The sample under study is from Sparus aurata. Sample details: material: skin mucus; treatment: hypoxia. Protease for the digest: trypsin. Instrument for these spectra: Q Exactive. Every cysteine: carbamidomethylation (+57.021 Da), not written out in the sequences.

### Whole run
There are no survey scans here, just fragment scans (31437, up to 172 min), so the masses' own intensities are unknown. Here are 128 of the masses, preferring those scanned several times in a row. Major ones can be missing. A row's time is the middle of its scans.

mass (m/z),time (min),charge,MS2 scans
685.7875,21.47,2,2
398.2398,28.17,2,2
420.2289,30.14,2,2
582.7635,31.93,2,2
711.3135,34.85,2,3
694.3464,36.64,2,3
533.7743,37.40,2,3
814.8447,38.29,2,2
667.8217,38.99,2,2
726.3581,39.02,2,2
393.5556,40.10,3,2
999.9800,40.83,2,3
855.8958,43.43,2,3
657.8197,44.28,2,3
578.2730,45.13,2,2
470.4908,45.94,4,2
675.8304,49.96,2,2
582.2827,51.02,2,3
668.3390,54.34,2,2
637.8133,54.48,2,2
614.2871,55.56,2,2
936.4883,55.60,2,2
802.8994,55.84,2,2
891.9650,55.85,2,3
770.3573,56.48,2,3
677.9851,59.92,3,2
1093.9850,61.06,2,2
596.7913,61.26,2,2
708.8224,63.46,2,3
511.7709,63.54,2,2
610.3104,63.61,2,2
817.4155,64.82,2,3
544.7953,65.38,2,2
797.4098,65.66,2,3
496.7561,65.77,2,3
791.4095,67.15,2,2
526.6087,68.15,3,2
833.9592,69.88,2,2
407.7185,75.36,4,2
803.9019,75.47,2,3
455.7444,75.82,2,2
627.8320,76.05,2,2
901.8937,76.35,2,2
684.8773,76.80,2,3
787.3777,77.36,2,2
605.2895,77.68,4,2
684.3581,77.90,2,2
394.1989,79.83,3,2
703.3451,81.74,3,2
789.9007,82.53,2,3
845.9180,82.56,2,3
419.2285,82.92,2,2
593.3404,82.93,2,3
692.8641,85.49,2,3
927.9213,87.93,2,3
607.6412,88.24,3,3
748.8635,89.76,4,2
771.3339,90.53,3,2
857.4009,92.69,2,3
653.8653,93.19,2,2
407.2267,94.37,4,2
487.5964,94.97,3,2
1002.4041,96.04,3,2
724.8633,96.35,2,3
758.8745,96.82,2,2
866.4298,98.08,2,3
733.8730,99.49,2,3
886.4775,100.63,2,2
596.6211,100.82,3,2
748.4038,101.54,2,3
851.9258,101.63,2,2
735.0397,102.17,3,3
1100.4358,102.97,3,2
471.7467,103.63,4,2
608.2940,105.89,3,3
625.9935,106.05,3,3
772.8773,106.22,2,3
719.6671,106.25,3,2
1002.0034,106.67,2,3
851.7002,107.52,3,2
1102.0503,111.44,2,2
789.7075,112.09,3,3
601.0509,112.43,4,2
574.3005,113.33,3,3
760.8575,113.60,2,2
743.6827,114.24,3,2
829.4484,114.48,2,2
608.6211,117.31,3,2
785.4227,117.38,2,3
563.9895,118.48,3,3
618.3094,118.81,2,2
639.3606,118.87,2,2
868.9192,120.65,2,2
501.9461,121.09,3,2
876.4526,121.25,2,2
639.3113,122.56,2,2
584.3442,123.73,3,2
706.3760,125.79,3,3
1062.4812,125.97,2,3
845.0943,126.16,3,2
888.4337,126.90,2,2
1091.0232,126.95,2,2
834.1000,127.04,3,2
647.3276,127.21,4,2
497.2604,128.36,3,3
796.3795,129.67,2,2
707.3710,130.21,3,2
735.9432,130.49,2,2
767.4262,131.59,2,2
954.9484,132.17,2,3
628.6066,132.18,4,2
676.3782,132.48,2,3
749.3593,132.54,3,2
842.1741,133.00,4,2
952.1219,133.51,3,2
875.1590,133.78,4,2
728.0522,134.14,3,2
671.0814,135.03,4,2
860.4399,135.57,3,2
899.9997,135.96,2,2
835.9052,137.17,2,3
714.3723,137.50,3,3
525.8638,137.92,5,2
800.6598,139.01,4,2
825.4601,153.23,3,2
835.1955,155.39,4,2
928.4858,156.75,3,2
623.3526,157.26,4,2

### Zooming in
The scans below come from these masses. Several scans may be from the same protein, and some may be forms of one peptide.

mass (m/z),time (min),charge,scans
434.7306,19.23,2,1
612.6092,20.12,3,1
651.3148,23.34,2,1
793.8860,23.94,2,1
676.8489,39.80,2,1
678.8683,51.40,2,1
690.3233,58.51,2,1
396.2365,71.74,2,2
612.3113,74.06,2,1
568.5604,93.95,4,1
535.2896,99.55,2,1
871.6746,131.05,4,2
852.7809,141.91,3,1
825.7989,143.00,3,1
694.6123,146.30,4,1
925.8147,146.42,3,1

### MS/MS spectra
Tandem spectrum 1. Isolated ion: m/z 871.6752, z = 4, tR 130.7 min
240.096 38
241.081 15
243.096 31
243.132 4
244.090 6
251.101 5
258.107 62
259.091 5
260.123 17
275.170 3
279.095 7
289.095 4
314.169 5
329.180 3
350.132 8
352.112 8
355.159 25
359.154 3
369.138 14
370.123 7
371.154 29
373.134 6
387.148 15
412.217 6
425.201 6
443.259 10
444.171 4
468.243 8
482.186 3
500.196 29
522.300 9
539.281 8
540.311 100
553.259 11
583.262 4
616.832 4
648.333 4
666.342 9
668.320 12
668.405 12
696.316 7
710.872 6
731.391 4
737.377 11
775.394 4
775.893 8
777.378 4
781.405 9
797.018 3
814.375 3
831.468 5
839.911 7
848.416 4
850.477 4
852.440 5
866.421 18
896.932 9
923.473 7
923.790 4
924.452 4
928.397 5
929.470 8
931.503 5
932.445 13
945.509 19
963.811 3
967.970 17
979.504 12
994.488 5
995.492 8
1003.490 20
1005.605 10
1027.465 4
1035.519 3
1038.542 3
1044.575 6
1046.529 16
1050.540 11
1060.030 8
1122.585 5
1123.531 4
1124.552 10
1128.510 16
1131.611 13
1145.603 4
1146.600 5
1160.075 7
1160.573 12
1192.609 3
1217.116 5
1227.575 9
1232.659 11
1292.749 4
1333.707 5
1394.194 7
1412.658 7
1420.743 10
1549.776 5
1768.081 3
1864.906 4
Ion assignments:
ion	m/z
y_2	275.17
y_4	443.26
y_5	540.31
y_6	668.41
y_7	831.47
y_8	945.51
y_9	1044.58
y_10	1131.61
y_11	1232.66
y_11^2	616.83
y_12	1333.71
y_13	1420.74
y_13^2	710.87
y_14	1549.78
y_14^2	775.39
y_15^2	839.91
y_16^2	896.93
y_17^2	932.45
y_18^2	967.97
y_19^2	1003.49
y_20^2	1060.03
y_21^2	1124.55
y_22^2	1160.08
y_28^3	995.49
b_2	243.10
b_3	371.15
b_4	500.20
y_3-17	329.18
y_19-18^2	994.49
b_4-18	482.19
internal EQ-18	240.10
internal EE-18	241.08
internal EI	243.13
internal NE	244.09
internal EQ	258.11
internal EE	259.09
internal LAE	314.17
internal QEP	355.16
internal EQE-18	369.14
internal NEE	373.13
internal EQE	387.15
internal EPTP	425.20
internal ANEE	444.17
internal PEQL	468.24
internal PEQLA	539.28
internal PTPEQ	553.26
internal PTPEQL	666.34
internal PEQLAE	668.32
y_14^2 isotope	775.89
y_22^2 isotope	1160.57
Likeliest peptide: (ac)-AEQEPTPEQLAEIAAANEESTTSVNYKPPAQK
Estimated probability: 99%
Close rivals: -
Source protein: Rho GDP-dissociation inhibitor 1 (ARHGDIA, A0A671YPH1)

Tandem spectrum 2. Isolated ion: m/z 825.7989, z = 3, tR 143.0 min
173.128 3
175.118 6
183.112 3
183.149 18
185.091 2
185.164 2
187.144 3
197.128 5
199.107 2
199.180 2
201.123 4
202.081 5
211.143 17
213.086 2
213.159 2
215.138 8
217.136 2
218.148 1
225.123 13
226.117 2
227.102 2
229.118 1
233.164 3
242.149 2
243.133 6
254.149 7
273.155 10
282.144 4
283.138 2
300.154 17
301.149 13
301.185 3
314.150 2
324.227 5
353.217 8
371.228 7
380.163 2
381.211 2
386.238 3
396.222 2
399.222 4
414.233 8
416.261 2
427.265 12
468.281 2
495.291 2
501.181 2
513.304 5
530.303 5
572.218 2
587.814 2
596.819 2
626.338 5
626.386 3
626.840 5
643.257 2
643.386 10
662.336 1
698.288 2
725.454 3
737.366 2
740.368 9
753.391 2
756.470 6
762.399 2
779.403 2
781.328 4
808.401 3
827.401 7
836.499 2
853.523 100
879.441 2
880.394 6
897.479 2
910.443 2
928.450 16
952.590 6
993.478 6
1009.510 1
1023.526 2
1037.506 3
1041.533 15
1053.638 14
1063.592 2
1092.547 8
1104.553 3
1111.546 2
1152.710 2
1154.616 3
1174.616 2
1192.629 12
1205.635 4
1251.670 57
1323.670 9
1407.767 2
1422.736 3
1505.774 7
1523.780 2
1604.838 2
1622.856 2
Ion assignments:
ion	m/z
y_1	175.12
y_4	416.26
y_5	530.30
y_6	643.39
y_7	756.47
y_8	853.52
y_8^2	427.27
y_9	952.59
y_10	1053.64
y_11	1152.71
b_3	202.08
b_4	301.15
b_5	414.23
b_6	513.30
b_7	626.39
b_8	725.45
b_12	1063.59
b_13	1192.63
b_13^2	596.82
b_14	1323.67
b_14^2	662.34
b_15	1422.74
b_16	1523.78
b_16^2	762.40
b_17	1622.86
y_8-17	836.50
b_4-18	283.14
b_5-18	396.22
b_6-18	495.29
b_13-18	1174.62
b_13-18^2	587.81
b_16-18	1505.77
b_16-18^2	753.39
b_17-18	1604.84
a_4	273.16
a_5	386.24
internal VT-28	173.13
internal VT-18	183.11
internal PL-28	183.15
internal VI-28	185.16
internal VP	197.13
internal VT	201.12
internal PL	211.14
internal VI	213.16
internal AAV	242.15
internal PLI	324.23
Likeliest peptide: SGGVIVLVGHGSEMVTVPLINAAVR
Estimated probability: 99%
Close rivals: -
Source protein: Sorbitol dehydrogenase (SORD, A0A671VAM2)

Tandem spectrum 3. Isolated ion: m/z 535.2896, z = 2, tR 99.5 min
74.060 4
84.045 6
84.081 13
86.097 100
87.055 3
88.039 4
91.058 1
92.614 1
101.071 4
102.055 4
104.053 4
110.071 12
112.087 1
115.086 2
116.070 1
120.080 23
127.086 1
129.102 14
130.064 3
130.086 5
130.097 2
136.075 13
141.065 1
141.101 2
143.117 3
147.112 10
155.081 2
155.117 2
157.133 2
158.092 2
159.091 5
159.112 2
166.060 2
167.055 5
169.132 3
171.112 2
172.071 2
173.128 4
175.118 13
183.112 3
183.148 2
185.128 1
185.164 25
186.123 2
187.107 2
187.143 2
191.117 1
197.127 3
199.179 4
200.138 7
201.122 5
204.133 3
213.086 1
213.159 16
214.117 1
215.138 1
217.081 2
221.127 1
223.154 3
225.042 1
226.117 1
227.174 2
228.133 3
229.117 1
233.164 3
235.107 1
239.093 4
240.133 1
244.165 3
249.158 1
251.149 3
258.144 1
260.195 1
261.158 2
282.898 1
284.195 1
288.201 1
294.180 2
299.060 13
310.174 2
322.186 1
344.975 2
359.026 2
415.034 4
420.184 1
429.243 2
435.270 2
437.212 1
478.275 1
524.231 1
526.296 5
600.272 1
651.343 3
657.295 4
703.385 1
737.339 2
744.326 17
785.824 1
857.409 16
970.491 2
Ion assignments:
ion	m/z
y_1	175.12
y_3	437.21
y_4	600.27
y_5	657.30
y_6	744.33
y_7	857.41
y_8	970.49
b_2	213.16
y_1-17	158.09
y_3-17	420.18
a_2	185.16
internal LS-28	173.13
internal LS-18	183.11
internal LL-28	199.18
internal LS	201.12
internal LL	227.17
internal LSG-18	240.13
internal LSG	258.14
imm. L/I	86.10
imm. D	88.04
imm. R-17	112.09
imm. F	120.08
imm. Y	136.08
Likeliest peptide: VLLSGYFDR
Estimated probability: 99%
Close rivals: -
Source protein: Cell cycle associated protein 1a (CAPRIN1, A0A671UEF1)

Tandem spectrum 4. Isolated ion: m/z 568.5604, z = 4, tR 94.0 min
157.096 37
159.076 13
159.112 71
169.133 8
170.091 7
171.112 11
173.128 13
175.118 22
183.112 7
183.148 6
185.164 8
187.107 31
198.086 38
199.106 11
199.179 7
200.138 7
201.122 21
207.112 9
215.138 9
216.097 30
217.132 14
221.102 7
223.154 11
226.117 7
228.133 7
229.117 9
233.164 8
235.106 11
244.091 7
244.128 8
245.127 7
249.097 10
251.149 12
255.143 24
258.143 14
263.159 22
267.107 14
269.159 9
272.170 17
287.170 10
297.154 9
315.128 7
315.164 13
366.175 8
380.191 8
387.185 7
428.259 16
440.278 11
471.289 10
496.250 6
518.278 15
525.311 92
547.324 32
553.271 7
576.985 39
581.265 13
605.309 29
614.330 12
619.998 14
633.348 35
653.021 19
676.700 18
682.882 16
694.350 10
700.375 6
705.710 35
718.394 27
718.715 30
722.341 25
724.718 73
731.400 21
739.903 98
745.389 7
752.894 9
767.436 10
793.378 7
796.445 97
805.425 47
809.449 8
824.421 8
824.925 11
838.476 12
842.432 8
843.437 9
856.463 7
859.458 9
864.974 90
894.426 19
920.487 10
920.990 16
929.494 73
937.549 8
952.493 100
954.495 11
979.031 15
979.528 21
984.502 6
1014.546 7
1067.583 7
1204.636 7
Ion assignments:
ion	m/z
y_1	175.12
y_2	272.17
y_4	428.26
y_5	525.31
y_5^2	263.16
y_7	767.44
y_8	838.48
y_9	937.55
y_10^2	547.32
y_12^2	633.35
y_13^2	682.88
y_14^2	739.90
y_15^2	796.45
y_16^2	864.97
y_16^3	576.99
y_17^2	929.49
y_17^3	620.00
y_18^2	979.03
y_18^3	653.02
y_19^2	1014.55
y_19^3	676.70
y_20^3	705.71
y_21^3	724.72
b_2	157.10
b_3	244.13
b_4	315.16
b_15^2	752.89
y_2-17	255.14
y_16-17^2	856.46
y_17-18^2	920.49
y_17-17^2	920.99
b_3-18	226.12
b_4-18	297.15
a_4	287.17
internal SA	159.08
internal AV	171.11
internal GSA-18	198.09
internal LN-28	200.14
internal VE-28	201.12
internal GSA	216.10
internal HL-28	223.15
internal LN	228.13
internal VE	229.12
internal EH-18	249.10
internal HL	251.15
internal SAV	258.14
internal EH	267.11
internal VEH	366.18
internal EHL	380.19
internal SAVE	387.19
y_18^2 isotope	979.53
Likeliest peptide: VGSAVEHLNVGDRVAIEPGVPR
Estimated probability: 99%
Close rivals: -
Source protein: Sorbitol dehydrogenase (SORD, A0A671VAM2)

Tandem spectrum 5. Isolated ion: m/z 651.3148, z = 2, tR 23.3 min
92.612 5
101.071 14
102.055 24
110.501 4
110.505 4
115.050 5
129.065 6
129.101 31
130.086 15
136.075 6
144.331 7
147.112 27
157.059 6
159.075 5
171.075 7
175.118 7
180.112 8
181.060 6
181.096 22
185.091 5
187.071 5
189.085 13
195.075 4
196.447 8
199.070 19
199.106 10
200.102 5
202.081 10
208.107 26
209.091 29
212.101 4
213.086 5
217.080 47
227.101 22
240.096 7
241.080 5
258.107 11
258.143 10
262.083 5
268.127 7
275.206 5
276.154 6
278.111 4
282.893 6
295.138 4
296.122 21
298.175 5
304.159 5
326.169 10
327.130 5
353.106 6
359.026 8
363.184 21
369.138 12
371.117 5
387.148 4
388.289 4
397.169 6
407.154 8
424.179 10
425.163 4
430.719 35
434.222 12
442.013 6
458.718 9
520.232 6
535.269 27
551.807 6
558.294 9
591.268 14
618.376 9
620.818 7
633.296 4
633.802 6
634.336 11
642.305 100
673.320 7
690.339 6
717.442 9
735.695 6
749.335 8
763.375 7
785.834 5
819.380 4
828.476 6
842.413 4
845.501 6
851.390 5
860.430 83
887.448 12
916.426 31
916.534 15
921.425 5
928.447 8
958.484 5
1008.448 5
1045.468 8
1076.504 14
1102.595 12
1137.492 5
Ion assignments:
ion	m/z
y_1	147.11
y_2	276.15
y_3	363.18
y_4	434.22
y_5	535.27
y_6	634.34
y_7	763.38
y_8	860.43
y_8^2	430.72
y_10	1076.50
y_1-18	129.10
y_1-17	130.09
y_2-18	258.14
y_8-18	842.41
b_2-18	208.11
b_2-17	209.09
b_3-18	295.14
b_3-17	296.12
b_4-18	424.18
b_4-17	425.16
b_7-18	749.34
b_9-18	921.43
b_10-18	1008.45
b_11-18	1137.49
a_1	101.07
precursor-18^2	642.31
internal AS	159.08
internal PS	185.09
internal SE-28	189.09
internal SE-18	199.07
internal EP-28	199.11
internal SE	217.08
internal EP	227.10
internal PEV	326.17
imm. E	102.06
Likeliest peptide: QPSEPEVTASEK
Estimated probability: 99%
Close rivals: -
Source protein: Cell cycle associated protein 1a (CAPRIN1, A0A671UEF1)

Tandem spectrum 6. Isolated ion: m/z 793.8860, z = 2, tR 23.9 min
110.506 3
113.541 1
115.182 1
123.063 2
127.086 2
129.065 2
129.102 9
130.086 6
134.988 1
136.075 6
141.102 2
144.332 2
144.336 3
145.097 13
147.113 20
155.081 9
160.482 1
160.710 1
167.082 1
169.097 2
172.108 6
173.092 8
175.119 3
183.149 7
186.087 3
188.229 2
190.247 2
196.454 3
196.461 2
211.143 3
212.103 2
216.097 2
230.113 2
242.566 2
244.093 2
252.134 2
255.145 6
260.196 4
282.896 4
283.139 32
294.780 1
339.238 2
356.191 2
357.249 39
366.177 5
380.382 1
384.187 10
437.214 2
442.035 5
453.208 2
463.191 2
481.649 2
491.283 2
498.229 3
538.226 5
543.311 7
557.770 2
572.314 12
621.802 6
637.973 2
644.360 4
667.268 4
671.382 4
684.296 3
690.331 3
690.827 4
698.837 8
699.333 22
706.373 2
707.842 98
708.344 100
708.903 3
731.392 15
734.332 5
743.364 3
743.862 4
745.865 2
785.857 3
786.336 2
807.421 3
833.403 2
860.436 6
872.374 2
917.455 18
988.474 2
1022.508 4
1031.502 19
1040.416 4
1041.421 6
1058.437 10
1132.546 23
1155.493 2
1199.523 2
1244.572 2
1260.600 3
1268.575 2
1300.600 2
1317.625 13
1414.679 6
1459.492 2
Ion assignments:
ion	m/z
y_1	147.11
y_2	260.20
y_3	357.25
y_5	543.31
y_6	644.36
y_7	731.39
y_8	860.44
y_9	917.46
y_10	1031.50
y_11	1132.55
y_12	1260.60
y_13	1317.63
y_14	1414.68
y_14^2	707.84
y_15^2	743.36
b_2	173.09
y_1-18	129.10
y_1-17	130.09
y_3-18	339.24
y_11-18^2	557.77
y_12-18^2	621.80
y_13-17	1300.60
y_14-18^2	698.84
y_14-17^2	699.33
b_2-18	155.08
b_3-18	252.13
b_5-18	437.21
a_2	145.10
internal AP-28	141.10
internal AP	169.10
internal PI-28	183.15
internal GQ	186.09
internal PI	211.14
internal QT-18	212.10
internal TN	216.10
internal QT	230.11
internal PGQ	283.14
internal PGQT	384.19
internal PGQTN	498.23
y_14^2 isotope	708.34
y_15^2 isotope	743.86
Likeliest peptide: TAPGQTNGESTGEPIK
Estimated probability: 99%
Close rivals: -
Source protein: AP-1 complex subunit gamma (AP1G2, A0A671XF01)

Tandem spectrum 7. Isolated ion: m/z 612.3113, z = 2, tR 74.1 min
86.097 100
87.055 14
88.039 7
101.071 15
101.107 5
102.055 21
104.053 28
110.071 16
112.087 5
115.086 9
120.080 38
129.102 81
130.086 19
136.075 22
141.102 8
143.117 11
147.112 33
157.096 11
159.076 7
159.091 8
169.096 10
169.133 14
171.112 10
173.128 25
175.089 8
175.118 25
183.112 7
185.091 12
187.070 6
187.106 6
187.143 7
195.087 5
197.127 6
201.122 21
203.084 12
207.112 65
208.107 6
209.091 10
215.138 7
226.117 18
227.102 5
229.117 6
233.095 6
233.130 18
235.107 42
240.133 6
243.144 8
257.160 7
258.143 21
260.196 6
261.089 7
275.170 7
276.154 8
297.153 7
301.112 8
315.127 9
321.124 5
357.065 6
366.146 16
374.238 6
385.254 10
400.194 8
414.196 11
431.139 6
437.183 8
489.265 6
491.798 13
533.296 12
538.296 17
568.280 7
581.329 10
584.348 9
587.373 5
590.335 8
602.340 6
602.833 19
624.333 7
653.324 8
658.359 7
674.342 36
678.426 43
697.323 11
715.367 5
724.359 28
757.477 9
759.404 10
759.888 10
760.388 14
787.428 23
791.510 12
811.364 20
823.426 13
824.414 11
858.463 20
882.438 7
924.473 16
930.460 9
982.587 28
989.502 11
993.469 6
Ion assignments:
ion	m/z
y_1	147.11
y_2	275.17
y_3	374.24
y_4	489.27
y_6	674.34
y_7	787.43
y_8	858.46
y_9	989.50
b_2	235.11
b_3	366.15
b_4	437.18
y_1-18	129.10
y_1-17	130.09
y_2-18	257.16
y_2-17	258.14
a_2	207.11
internal GQD	301.11
internal LGQD	414.20
imm. L/I	86.10
imm. D	88.04
imm. Q	101.07
imm. K	101.11
imm. M	104.05
imm. F	120.08
Likeliest peptide: SFMALGQDVQK
Estimated probability: 90%
Close rivals: -
Source protein: Cell cycle associated protein 1a (CAPRIN1, A0A671UEF1)

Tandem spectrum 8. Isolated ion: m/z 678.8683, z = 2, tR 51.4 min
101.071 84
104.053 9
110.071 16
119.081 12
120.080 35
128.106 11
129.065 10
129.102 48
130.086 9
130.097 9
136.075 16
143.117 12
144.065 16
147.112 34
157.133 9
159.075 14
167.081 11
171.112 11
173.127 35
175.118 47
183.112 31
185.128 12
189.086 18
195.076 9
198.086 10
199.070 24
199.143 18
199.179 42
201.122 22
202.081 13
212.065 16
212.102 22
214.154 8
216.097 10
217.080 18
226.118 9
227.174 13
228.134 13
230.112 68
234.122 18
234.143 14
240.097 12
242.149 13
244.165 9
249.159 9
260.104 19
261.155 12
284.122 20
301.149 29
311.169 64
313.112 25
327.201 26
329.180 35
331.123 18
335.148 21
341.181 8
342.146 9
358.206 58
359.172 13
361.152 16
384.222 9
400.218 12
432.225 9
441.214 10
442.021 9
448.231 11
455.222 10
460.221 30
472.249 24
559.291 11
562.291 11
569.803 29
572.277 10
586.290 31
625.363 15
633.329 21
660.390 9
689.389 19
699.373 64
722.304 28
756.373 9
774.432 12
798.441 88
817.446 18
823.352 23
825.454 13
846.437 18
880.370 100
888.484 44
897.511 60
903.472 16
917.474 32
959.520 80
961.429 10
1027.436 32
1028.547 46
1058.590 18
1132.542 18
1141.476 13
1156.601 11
Ion assignments:
ion	m/z
y_1	147.11
y_2	261.16
y_3	358.21
y_4	472.25
y_5	586.29
y_6	699.37
y_7	798.44
y_8	897.51
y_9	1028.55
y_10	1156.60
b_2	201.12
b_3	329.18
b_4	460.22
b_5	559.29
y_1-18	129.10
y_1-17	130.09
y_3-17	341.18
y_4-17	455.22
b_2-18	183.11
b_3-18	311.17
a_2	173.13
a_4	432.23
internal VLN	327.20
internal QMV	359.17
internal TQM	361.15
imm. Q	101.07
imm. M	104.05
Likeliest peptide: VTQMVVLNNPNK
Estimated probability: 99%
Close rivals: -
Source protein: AP-1 complex subunit gamma (AP1G2, A0A671XF01)

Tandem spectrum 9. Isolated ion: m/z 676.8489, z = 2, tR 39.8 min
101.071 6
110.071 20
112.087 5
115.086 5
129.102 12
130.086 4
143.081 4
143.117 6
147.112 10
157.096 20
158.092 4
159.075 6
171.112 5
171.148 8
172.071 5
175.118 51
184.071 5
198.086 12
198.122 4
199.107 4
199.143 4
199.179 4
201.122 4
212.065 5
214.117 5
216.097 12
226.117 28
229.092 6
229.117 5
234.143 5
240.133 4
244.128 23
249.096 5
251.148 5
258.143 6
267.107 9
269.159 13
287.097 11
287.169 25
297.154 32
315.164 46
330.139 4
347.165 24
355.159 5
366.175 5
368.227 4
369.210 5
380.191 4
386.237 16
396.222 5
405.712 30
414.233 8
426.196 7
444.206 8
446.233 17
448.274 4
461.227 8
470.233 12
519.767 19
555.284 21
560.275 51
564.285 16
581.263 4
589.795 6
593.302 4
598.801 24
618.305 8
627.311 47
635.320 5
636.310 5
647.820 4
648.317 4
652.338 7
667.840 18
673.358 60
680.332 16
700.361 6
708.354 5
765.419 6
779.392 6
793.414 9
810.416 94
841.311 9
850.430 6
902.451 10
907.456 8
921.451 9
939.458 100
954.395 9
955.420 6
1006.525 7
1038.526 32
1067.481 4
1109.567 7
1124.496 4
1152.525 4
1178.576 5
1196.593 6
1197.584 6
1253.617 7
Against scan 4, this peptide measures about 918.53 Da lighter. The peaks in common include that scan's b_2, b_3, b_4 and y_1. Moved by the same mass, divided by the ion's charge: scan 4's y_16^2 to 405.71 (y_7^2 here), y_17^2 to 470.23 (y_8^2 here), y_18^2 to 519.77 (y_9^2 here), y_19^2 to 555.28 (y_10^2 here).
Ion assignments:
ion	m/z
y_1	175.12
y_3	347.17
y_4	446.23
y_5	560.28
y_6	673.36
y_7	810.42
y_7^2	405.71
y_8	939.46
y_8^2	470.23
y_9	1038.53
y_9^2	519.77
y_10	1109.57
y_10^2	555.28
y_11	1196.59
y_11^2	598.80
y_12	1253.62
y_12^2	627.31
b_2	157.10
b_3	244.13
b_4	315.16
b_5	414.23
b_7	680.33
b_8	793.41
b_9	907.46
b_10	1006.53
b_12	1178.58
b_12^2	589.80
y_1-17	158.09
y_3-17	330.14
y_8-18	921.45
y_8-18^2	461.23
y_12-18^2	618.31
b_3-18	226.12
b_4-18	297.15
b_5-18	396.22
a_2	129.10
a_4	287.17
a_5	386.24
a_7	652.34
a_8	765.42
precursor-18^2	667.84
internal AV-28	143.12
internal SA	159.08
internal AV	171.11
internal GSA-18	198.09
internal VE-28	201.12
internal NV	214.12
internal GSA	216.10
internal VE	229.12
internal SAV-18	240.13
internal EH-18	249.10
internal HL	251.15
internal SAV	258.14
internal EH	267.11
internal VEH	366.18
internal EHL	380.19
imm. H	110.07
imm. R-17	112.09
Likeliest peptide: VGSAVEHLNVGDR
Estimated probability: 99%
Close rivals: -
Source protein: Sorbitol dehydrogenase (SORD, A0A671VAM2)

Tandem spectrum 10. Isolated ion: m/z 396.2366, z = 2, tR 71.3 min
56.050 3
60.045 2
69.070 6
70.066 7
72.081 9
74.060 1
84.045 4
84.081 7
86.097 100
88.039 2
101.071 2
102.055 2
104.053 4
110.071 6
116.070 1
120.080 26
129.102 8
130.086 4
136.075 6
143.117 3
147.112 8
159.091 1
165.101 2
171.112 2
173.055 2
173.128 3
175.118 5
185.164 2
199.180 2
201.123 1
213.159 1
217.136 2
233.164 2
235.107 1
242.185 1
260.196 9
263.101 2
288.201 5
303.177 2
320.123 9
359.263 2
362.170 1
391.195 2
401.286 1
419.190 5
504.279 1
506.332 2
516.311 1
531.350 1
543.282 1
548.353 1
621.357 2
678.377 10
Ion assignments:
ion	m/z
y_1	147.11
y_2	260.20
y_3	359.26
y_4	506.33
y_5	621.36
y_6	678.38
b_2	171.11
y_1-18	129.10
y_1-17	130.09
y_2-18	242.19
a_2	143.12
internal GD	173.06
internal VL-28	185.16
internal VL	213.16
internal DF-28	235.11
internal DF	263.10
internal GDF	320.12
internal DFV	362.17
internal GDFV	419.19
imm. V	72.08
imm. K-17	84.08
imm. L/I	86.10
imm. D	88.04
imm. F	120.08
Likeliest peptide: IGDFVLK
Estimated probability: 99%
Close rivals: -
Source protein: Sorbitol dehydrogenase (SORD, A0A671VAM2)

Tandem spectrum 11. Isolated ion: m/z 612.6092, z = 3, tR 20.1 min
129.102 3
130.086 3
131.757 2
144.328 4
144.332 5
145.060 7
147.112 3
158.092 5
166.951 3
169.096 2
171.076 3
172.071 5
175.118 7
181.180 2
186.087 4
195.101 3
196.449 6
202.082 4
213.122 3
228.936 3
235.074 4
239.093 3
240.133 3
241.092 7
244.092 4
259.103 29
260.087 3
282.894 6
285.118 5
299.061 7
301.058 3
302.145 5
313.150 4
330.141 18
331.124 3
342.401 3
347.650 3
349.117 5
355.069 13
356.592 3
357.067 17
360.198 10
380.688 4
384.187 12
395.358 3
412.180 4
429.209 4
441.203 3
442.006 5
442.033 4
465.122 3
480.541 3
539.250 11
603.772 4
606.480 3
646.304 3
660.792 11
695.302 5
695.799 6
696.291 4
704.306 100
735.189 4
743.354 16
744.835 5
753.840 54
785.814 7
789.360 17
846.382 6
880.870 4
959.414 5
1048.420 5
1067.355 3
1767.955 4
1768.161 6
Ion assignments:
ion	m/z
y_1	175.12
y_3	360.20
y_6^2	380.69
y_9^2	539.25
y_10^2	603.77
y_11^2	660.79
y_12^2	704.31
y_13^2	753.84
y_14^2	789.36
y_15^2	846.38
b_2	145.06
b_3	259.10
b_4	330.14
b_5	429.21
y_1-17	158.09
y_8-17	959.41
y_12-18^2	695.30
y_12-17^2	695.80
y_13-18^2	744.84
b_3-18	241.09
b_5-17	412.18
a_4	302.15
internal GN	172.07
internal NA	186.09
internal SN	202.08
internal NE	244.09
internal SNE	331.12
Likeliest peptide: SGNAVSNETSEERDNAR
Estimated probability: 99%
Close rivals: -
Source protein: Ligand of numb-protein X 1 (LNX1, A0A671YDP4)

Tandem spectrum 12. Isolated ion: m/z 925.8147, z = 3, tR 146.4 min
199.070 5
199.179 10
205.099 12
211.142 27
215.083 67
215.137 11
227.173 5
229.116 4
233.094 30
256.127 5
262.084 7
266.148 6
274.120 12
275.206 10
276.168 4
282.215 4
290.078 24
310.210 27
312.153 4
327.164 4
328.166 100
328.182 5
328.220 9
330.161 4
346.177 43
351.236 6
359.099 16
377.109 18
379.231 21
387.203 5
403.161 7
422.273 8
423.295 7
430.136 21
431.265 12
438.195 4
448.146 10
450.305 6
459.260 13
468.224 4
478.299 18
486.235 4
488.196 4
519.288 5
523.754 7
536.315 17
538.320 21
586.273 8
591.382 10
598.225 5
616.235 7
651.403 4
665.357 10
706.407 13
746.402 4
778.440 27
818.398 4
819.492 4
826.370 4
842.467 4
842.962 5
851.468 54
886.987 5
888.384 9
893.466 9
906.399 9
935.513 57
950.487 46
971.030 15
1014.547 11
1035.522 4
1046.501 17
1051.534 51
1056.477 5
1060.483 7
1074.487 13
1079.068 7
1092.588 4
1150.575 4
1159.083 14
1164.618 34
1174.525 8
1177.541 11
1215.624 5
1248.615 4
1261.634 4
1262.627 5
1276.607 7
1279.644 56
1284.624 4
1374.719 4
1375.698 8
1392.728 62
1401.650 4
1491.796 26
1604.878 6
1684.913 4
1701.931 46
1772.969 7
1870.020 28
Ion assignments:
ion	m/z
y_2	275.21
y_3	422.27
y_4	536.32
y_5	665.36
y_6	778.44
y_7	893.47
y_8	950.49
y_9	1051.53
y_10	1164.62
y_11	1279.64
y_12	1392.73
y_13	1491.80
y_13^2	746.40
y_14	1604.88
y_15	1701.93
y_15^2	851.47
y_16	1772.97
y_16^2	886.99
y_17	1870.02
y_17^2	935.51
y_18^2	971.03
y_19^2	1014.55
y_20^2	1079.07
y_21^2	1159.08
y_22^2	1215.62
b_2	233.09
b_3	346.18
b_4	459.26
b_8	906.40
b_10	1074.49
b_12	1284.62
y_4-17	519.29
y_11-18	1261.63
y_11-17	1262.63
y_12-18	1374.72
y_12-17	1375.70
y_15-17	1684.91
y_15-18^2	842.47
y_15-17^2	842.96
y_21-17^2	1150.58
b_2-18	215.08
b_3-18	328.17
b_8-18	888.38
b_10-18	1056.48
a_2	205.10
a_4	431.27
internal LL-28	199.18
internal PL	211.14
internal TL	215.14
internal LL	227.17
internal LD	229.12
internal SAP	256.13
internal CE-28	262.08
internal PAP	266.15
internal LC	274.12
internal FK	276.17
internal CE	290.08
internal PLV	310.21
internal DLT-18	312.15
internal SAPA	327.16
internal VLD	328.18
internal TLL	328.22
internal DLT	330.16
internal CES-18	359.10
internal CES	377.11
internal PAPL	379.23
internal LLC	387.20
internal LCE	403.16
internal PLVL	423.30
internal CESA	448.15
internal PAPLV	478.30
internal PLVLD	538.32
internal PAPLVL	591.38
internal PLVLDL	651.40
Likeliest peptide: MTLLCESAPAPLVLDLTGDLENFKK
Estimated probability: 99%
Close rivals: -
Source protein: Rho GDP-dissociation inhibitor 1 (ARHGDIA, A0A671YPH1)

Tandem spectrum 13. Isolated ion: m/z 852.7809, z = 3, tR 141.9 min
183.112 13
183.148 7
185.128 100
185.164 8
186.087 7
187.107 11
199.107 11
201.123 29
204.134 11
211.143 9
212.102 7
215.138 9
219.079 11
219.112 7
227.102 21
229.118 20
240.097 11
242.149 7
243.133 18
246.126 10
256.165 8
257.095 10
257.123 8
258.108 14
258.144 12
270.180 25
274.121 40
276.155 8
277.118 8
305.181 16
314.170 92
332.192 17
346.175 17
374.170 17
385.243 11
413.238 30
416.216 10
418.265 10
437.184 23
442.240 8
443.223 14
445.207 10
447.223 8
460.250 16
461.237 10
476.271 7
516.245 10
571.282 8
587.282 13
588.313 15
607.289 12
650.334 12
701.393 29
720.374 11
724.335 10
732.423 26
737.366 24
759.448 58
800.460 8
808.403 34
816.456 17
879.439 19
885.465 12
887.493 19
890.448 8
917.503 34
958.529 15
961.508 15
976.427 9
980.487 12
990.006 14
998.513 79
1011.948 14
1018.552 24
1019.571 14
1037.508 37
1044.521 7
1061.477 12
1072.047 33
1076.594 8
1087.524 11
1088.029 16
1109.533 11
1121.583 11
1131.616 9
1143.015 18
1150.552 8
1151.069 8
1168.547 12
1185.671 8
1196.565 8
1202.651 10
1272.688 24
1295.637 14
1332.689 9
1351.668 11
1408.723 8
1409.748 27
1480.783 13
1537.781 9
Ion assignments:
ion	m/z
y_2	204.13
y_3	332.19
y_4	460.25
y_5	588.31
y_6	701.39
y_7	800.46
y_8	887.49
y_9	958.53
y_12	1272.69
y_13	1409.75
y_14	1480.78
y_17^2	885.47
y_19^2	998.51
y_20^2	1072.05
y_21^2	1121.58
b_2	185.13
b_3	314.17
b_4	413.24
y_2-17	187.11
y_4-18	442.24
y_4-17	443.22
y_5-17	571.28
y_19-17^2	990.01
a_4	385.24
internal ASV	258.14
internal FPE	374.17
internal PEFA	445.21
internal PEFAA	516.25
internal PEFAAA	587.28
Likeliest peptide: ALEVFPEFAAAHSNLASVLQQQGK as its M+1 isotope
Estimated probability: 90%
Close rivals: -
Source protein: UDP-N-acetylglucosamine--peptide N-acetylglucosaminyltransferase 110 kDa subunit (OGT, A0A671W747)

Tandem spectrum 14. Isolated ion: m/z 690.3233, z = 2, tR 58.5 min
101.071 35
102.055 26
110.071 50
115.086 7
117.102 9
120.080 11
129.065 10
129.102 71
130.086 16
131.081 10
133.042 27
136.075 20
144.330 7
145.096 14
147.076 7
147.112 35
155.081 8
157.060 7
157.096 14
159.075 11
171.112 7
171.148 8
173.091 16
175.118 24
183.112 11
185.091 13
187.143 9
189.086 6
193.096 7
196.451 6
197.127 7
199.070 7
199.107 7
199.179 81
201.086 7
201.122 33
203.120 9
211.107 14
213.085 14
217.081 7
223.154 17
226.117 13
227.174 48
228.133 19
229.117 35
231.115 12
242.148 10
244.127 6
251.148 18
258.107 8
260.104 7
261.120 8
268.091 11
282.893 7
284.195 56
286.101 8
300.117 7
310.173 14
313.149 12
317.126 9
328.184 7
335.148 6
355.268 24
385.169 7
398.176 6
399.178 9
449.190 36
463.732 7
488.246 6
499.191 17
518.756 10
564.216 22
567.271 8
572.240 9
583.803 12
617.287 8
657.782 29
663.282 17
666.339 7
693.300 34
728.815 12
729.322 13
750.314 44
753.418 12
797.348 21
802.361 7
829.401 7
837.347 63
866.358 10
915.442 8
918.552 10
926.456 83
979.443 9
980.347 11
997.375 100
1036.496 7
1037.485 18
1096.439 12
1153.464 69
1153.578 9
Ion assignments:
ion	m/z
y_1	175.12
y_2	335.15
y_3	449.19
y_4	564.22
y_5	663.28
y_6	750.31
y_7	837.35
y_8	997.38
y_8^2	499.19
y_9	1096.44
y_10	1153.46
b_2	227.17
b_3	284.20
y_8-17	980.35
a_2	199.18
internal GVC	317.13
imm. C(cam)	133.04
Likeliest peptide: LLGVCSSVDNCR
Estimated probability: 99%
Close rivals: -
Source protein: RNA-binding protein 47 (RBM47, A0A671X9A6)

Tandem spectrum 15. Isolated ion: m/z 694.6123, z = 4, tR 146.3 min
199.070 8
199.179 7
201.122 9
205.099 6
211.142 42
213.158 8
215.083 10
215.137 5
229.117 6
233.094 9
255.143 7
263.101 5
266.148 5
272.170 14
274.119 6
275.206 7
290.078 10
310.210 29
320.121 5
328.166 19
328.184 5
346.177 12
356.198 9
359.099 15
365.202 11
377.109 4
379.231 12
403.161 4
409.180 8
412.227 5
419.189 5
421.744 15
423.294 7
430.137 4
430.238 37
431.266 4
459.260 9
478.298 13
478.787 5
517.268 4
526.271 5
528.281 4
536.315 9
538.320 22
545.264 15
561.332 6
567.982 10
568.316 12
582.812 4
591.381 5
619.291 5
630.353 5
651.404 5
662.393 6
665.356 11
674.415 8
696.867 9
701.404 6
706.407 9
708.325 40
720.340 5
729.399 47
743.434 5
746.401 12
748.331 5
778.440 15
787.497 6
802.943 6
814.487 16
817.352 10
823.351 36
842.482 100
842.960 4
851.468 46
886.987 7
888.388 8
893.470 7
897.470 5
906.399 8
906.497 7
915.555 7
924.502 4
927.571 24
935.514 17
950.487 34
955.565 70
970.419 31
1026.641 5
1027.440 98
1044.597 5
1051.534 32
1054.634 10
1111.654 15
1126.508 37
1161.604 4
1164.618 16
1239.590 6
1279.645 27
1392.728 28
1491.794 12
Same neutral mass as scan 12, in a different charge state and at about the same time. Recurring here: that scan's y_10, y_11, y_12, y_13, y_13^2, y_15^2, y_16^2 and y_17^2.
Ion assignments:
ion	m/z
y_2	275.21
y_4	536.32
y_5	665.36
y_6	778.44
y_7	893.47
y_8	950.49
y_9	1051.53
y_9^2	526.27
y_10	1164.62
y_10^2	582.81
y_11	1279.65
y_12	1392.73
y_12^2	696.87
y_13	1491.79
y_13^2	746.40
y_14^2	802.94
y_15^2	851.47
y_15^3	567.98
y_16^2	886.99
y_17^2	935.51
b_2	233.09
b_3	346.18
b_4	459.26
b_5	619.29
b_6	748.33
b_8	906.40
y_9-18^2	517.27
y_15-17^2	842.96
b_2-18	215.08
b_3-18	328.17
b_7-18	817.35
b_8-18	888.39
a_2	205.10
a_4	431.27
a_6	720.34
internal PAP	266.15
internal PLV	310.21
internal VLD	328.18
internal CES-18	359.10
internal CES	377.11
internal PAPL	379.23
internal LCE	403.16
internal PLVL	423.29
internal PAPLV	478.30
internal PLVLD	538.32
internal PAPLVL	591.38
internal PLVLDL	651.40
y_15^3 isotope	568.32
Likeliest peptide: MTLLCESAPAPLVLDLTGDLENFKK
Estimated probability: 99%
Close rivals: -
Source protein: Rho GDP-dissociation inhibitor 1 (ARHGDIA, A0A671YPH1)

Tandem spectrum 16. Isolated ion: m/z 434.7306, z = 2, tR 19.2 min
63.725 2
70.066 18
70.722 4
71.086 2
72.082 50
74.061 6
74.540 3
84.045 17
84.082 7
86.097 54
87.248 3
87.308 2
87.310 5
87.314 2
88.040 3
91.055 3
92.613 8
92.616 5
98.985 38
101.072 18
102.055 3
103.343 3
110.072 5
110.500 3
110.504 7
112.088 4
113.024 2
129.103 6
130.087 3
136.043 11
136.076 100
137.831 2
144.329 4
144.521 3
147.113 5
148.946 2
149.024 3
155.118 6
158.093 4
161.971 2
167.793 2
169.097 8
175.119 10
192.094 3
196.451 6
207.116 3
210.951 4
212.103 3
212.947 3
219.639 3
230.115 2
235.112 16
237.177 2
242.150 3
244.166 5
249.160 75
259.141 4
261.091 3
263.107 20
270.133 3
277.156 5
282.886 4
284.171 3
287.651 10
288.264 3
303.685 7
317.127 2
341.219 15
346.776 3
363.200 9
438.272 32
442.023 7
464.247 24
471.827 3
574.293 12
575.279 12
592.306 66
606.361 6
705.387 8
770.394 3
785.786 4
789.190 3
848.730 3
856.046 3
Ion assignments:
ion	m/z
y_1	175.12
y_3	363.20
y_4	464.25
y_5	592.31
y_6	705.39
b_2	277.16
y_1-17	158.09
y_5-18	574.29
y_5-18^2	287.65
b_5-18	575.28
a_2	249.16
internal QT-18	212.10
internal QT	230.12
internal IQ	242.15
imm. T	74.06
imm. Q-17	84.05
imm. L/I	86.10
imm. Q	101.07
imm. R-17	112.09
imm. Y	136.08
Likeliest peptide: YIQTSTR
Estimated probability: 98%
Close rivals: -
Source protein: Rho GDP-dissociation inhibitor 1 (ARHGDIA, A0A671YPH1)

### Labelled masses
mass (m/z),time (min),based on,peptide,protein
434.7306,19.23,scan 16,YIQTSTR,ARHGDIA
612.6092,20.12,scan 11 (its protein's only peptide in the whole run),SGNAVSNETSEERDNAR,LNX1 (rests on one peptide)
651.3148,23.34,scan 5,QPSEPEVTASEK,CAPRIN1
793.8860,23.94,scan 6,TAPGQTNGESTGEPIK,AP1G2
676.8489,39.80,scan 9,VGSAVEHLNVGDR,SORD
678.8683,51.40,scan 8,VTQMVVLNNPNK,AP1G2
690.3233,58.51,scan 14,LLGVCSSVDNCR,RBM47
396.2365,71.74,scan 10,IGDFVLK,SORD
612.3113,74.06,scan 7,SFMALGQDVQK,CAPRIN1
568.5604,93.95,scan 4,VGSAVEHLNVGDRVAIEPGVPR,SORD
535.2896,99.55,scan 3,VLLSGYFDR,CAPRIN1
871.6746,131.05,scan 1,(ac)-AEQEPTPEQLAEIAAANEESTTSVNYKPPAQK,ARHGDIA
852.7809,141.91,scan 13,ALEVFPEFAAAHSNLASVLQQQGK as its M+1 isotope,OGT
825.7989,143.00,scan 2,SGGVIVLVGHGSEMVTVPLINAAVR,SORD
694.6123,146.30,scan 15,MTLLCESAPAPLVLDLTGDLENFKK,ARHGDIA
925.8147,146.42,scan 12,MTLLCESAPAPLVLDLTGDLENFKK,ARHGDIA

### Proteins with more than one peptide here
- Scans 1, 12, 15 and 16: 3 peptides of Rho GDP-dissociation inhibitor 1 (ARHGDIA, A0A671YPH1). These scans cover residues 2-33, 75-99 and 128-134 of its 204 residues.
- Scans 2, 4, 9 and 10: 4 peptides of Sorbitol dehydrogenase (SORD, A0A671VAM2). These scans cover residues 53-59, 75-96 and 263-287 of its 354 residues.
- Scans 3, 5 and 7: 3 peptides of Cell cycle associated protein 1a (CAPRIN1, A0A671UEF1). These scans cover residues 48-58, 174-182 and 211-222 of its 533 residues.
- Scans 6 and 8: 2 peptides of AP-1 complex subunit gamma (AP1G2, A0A671XF01). These scans cover residues 590-605 and 753-764 of its 799 residues.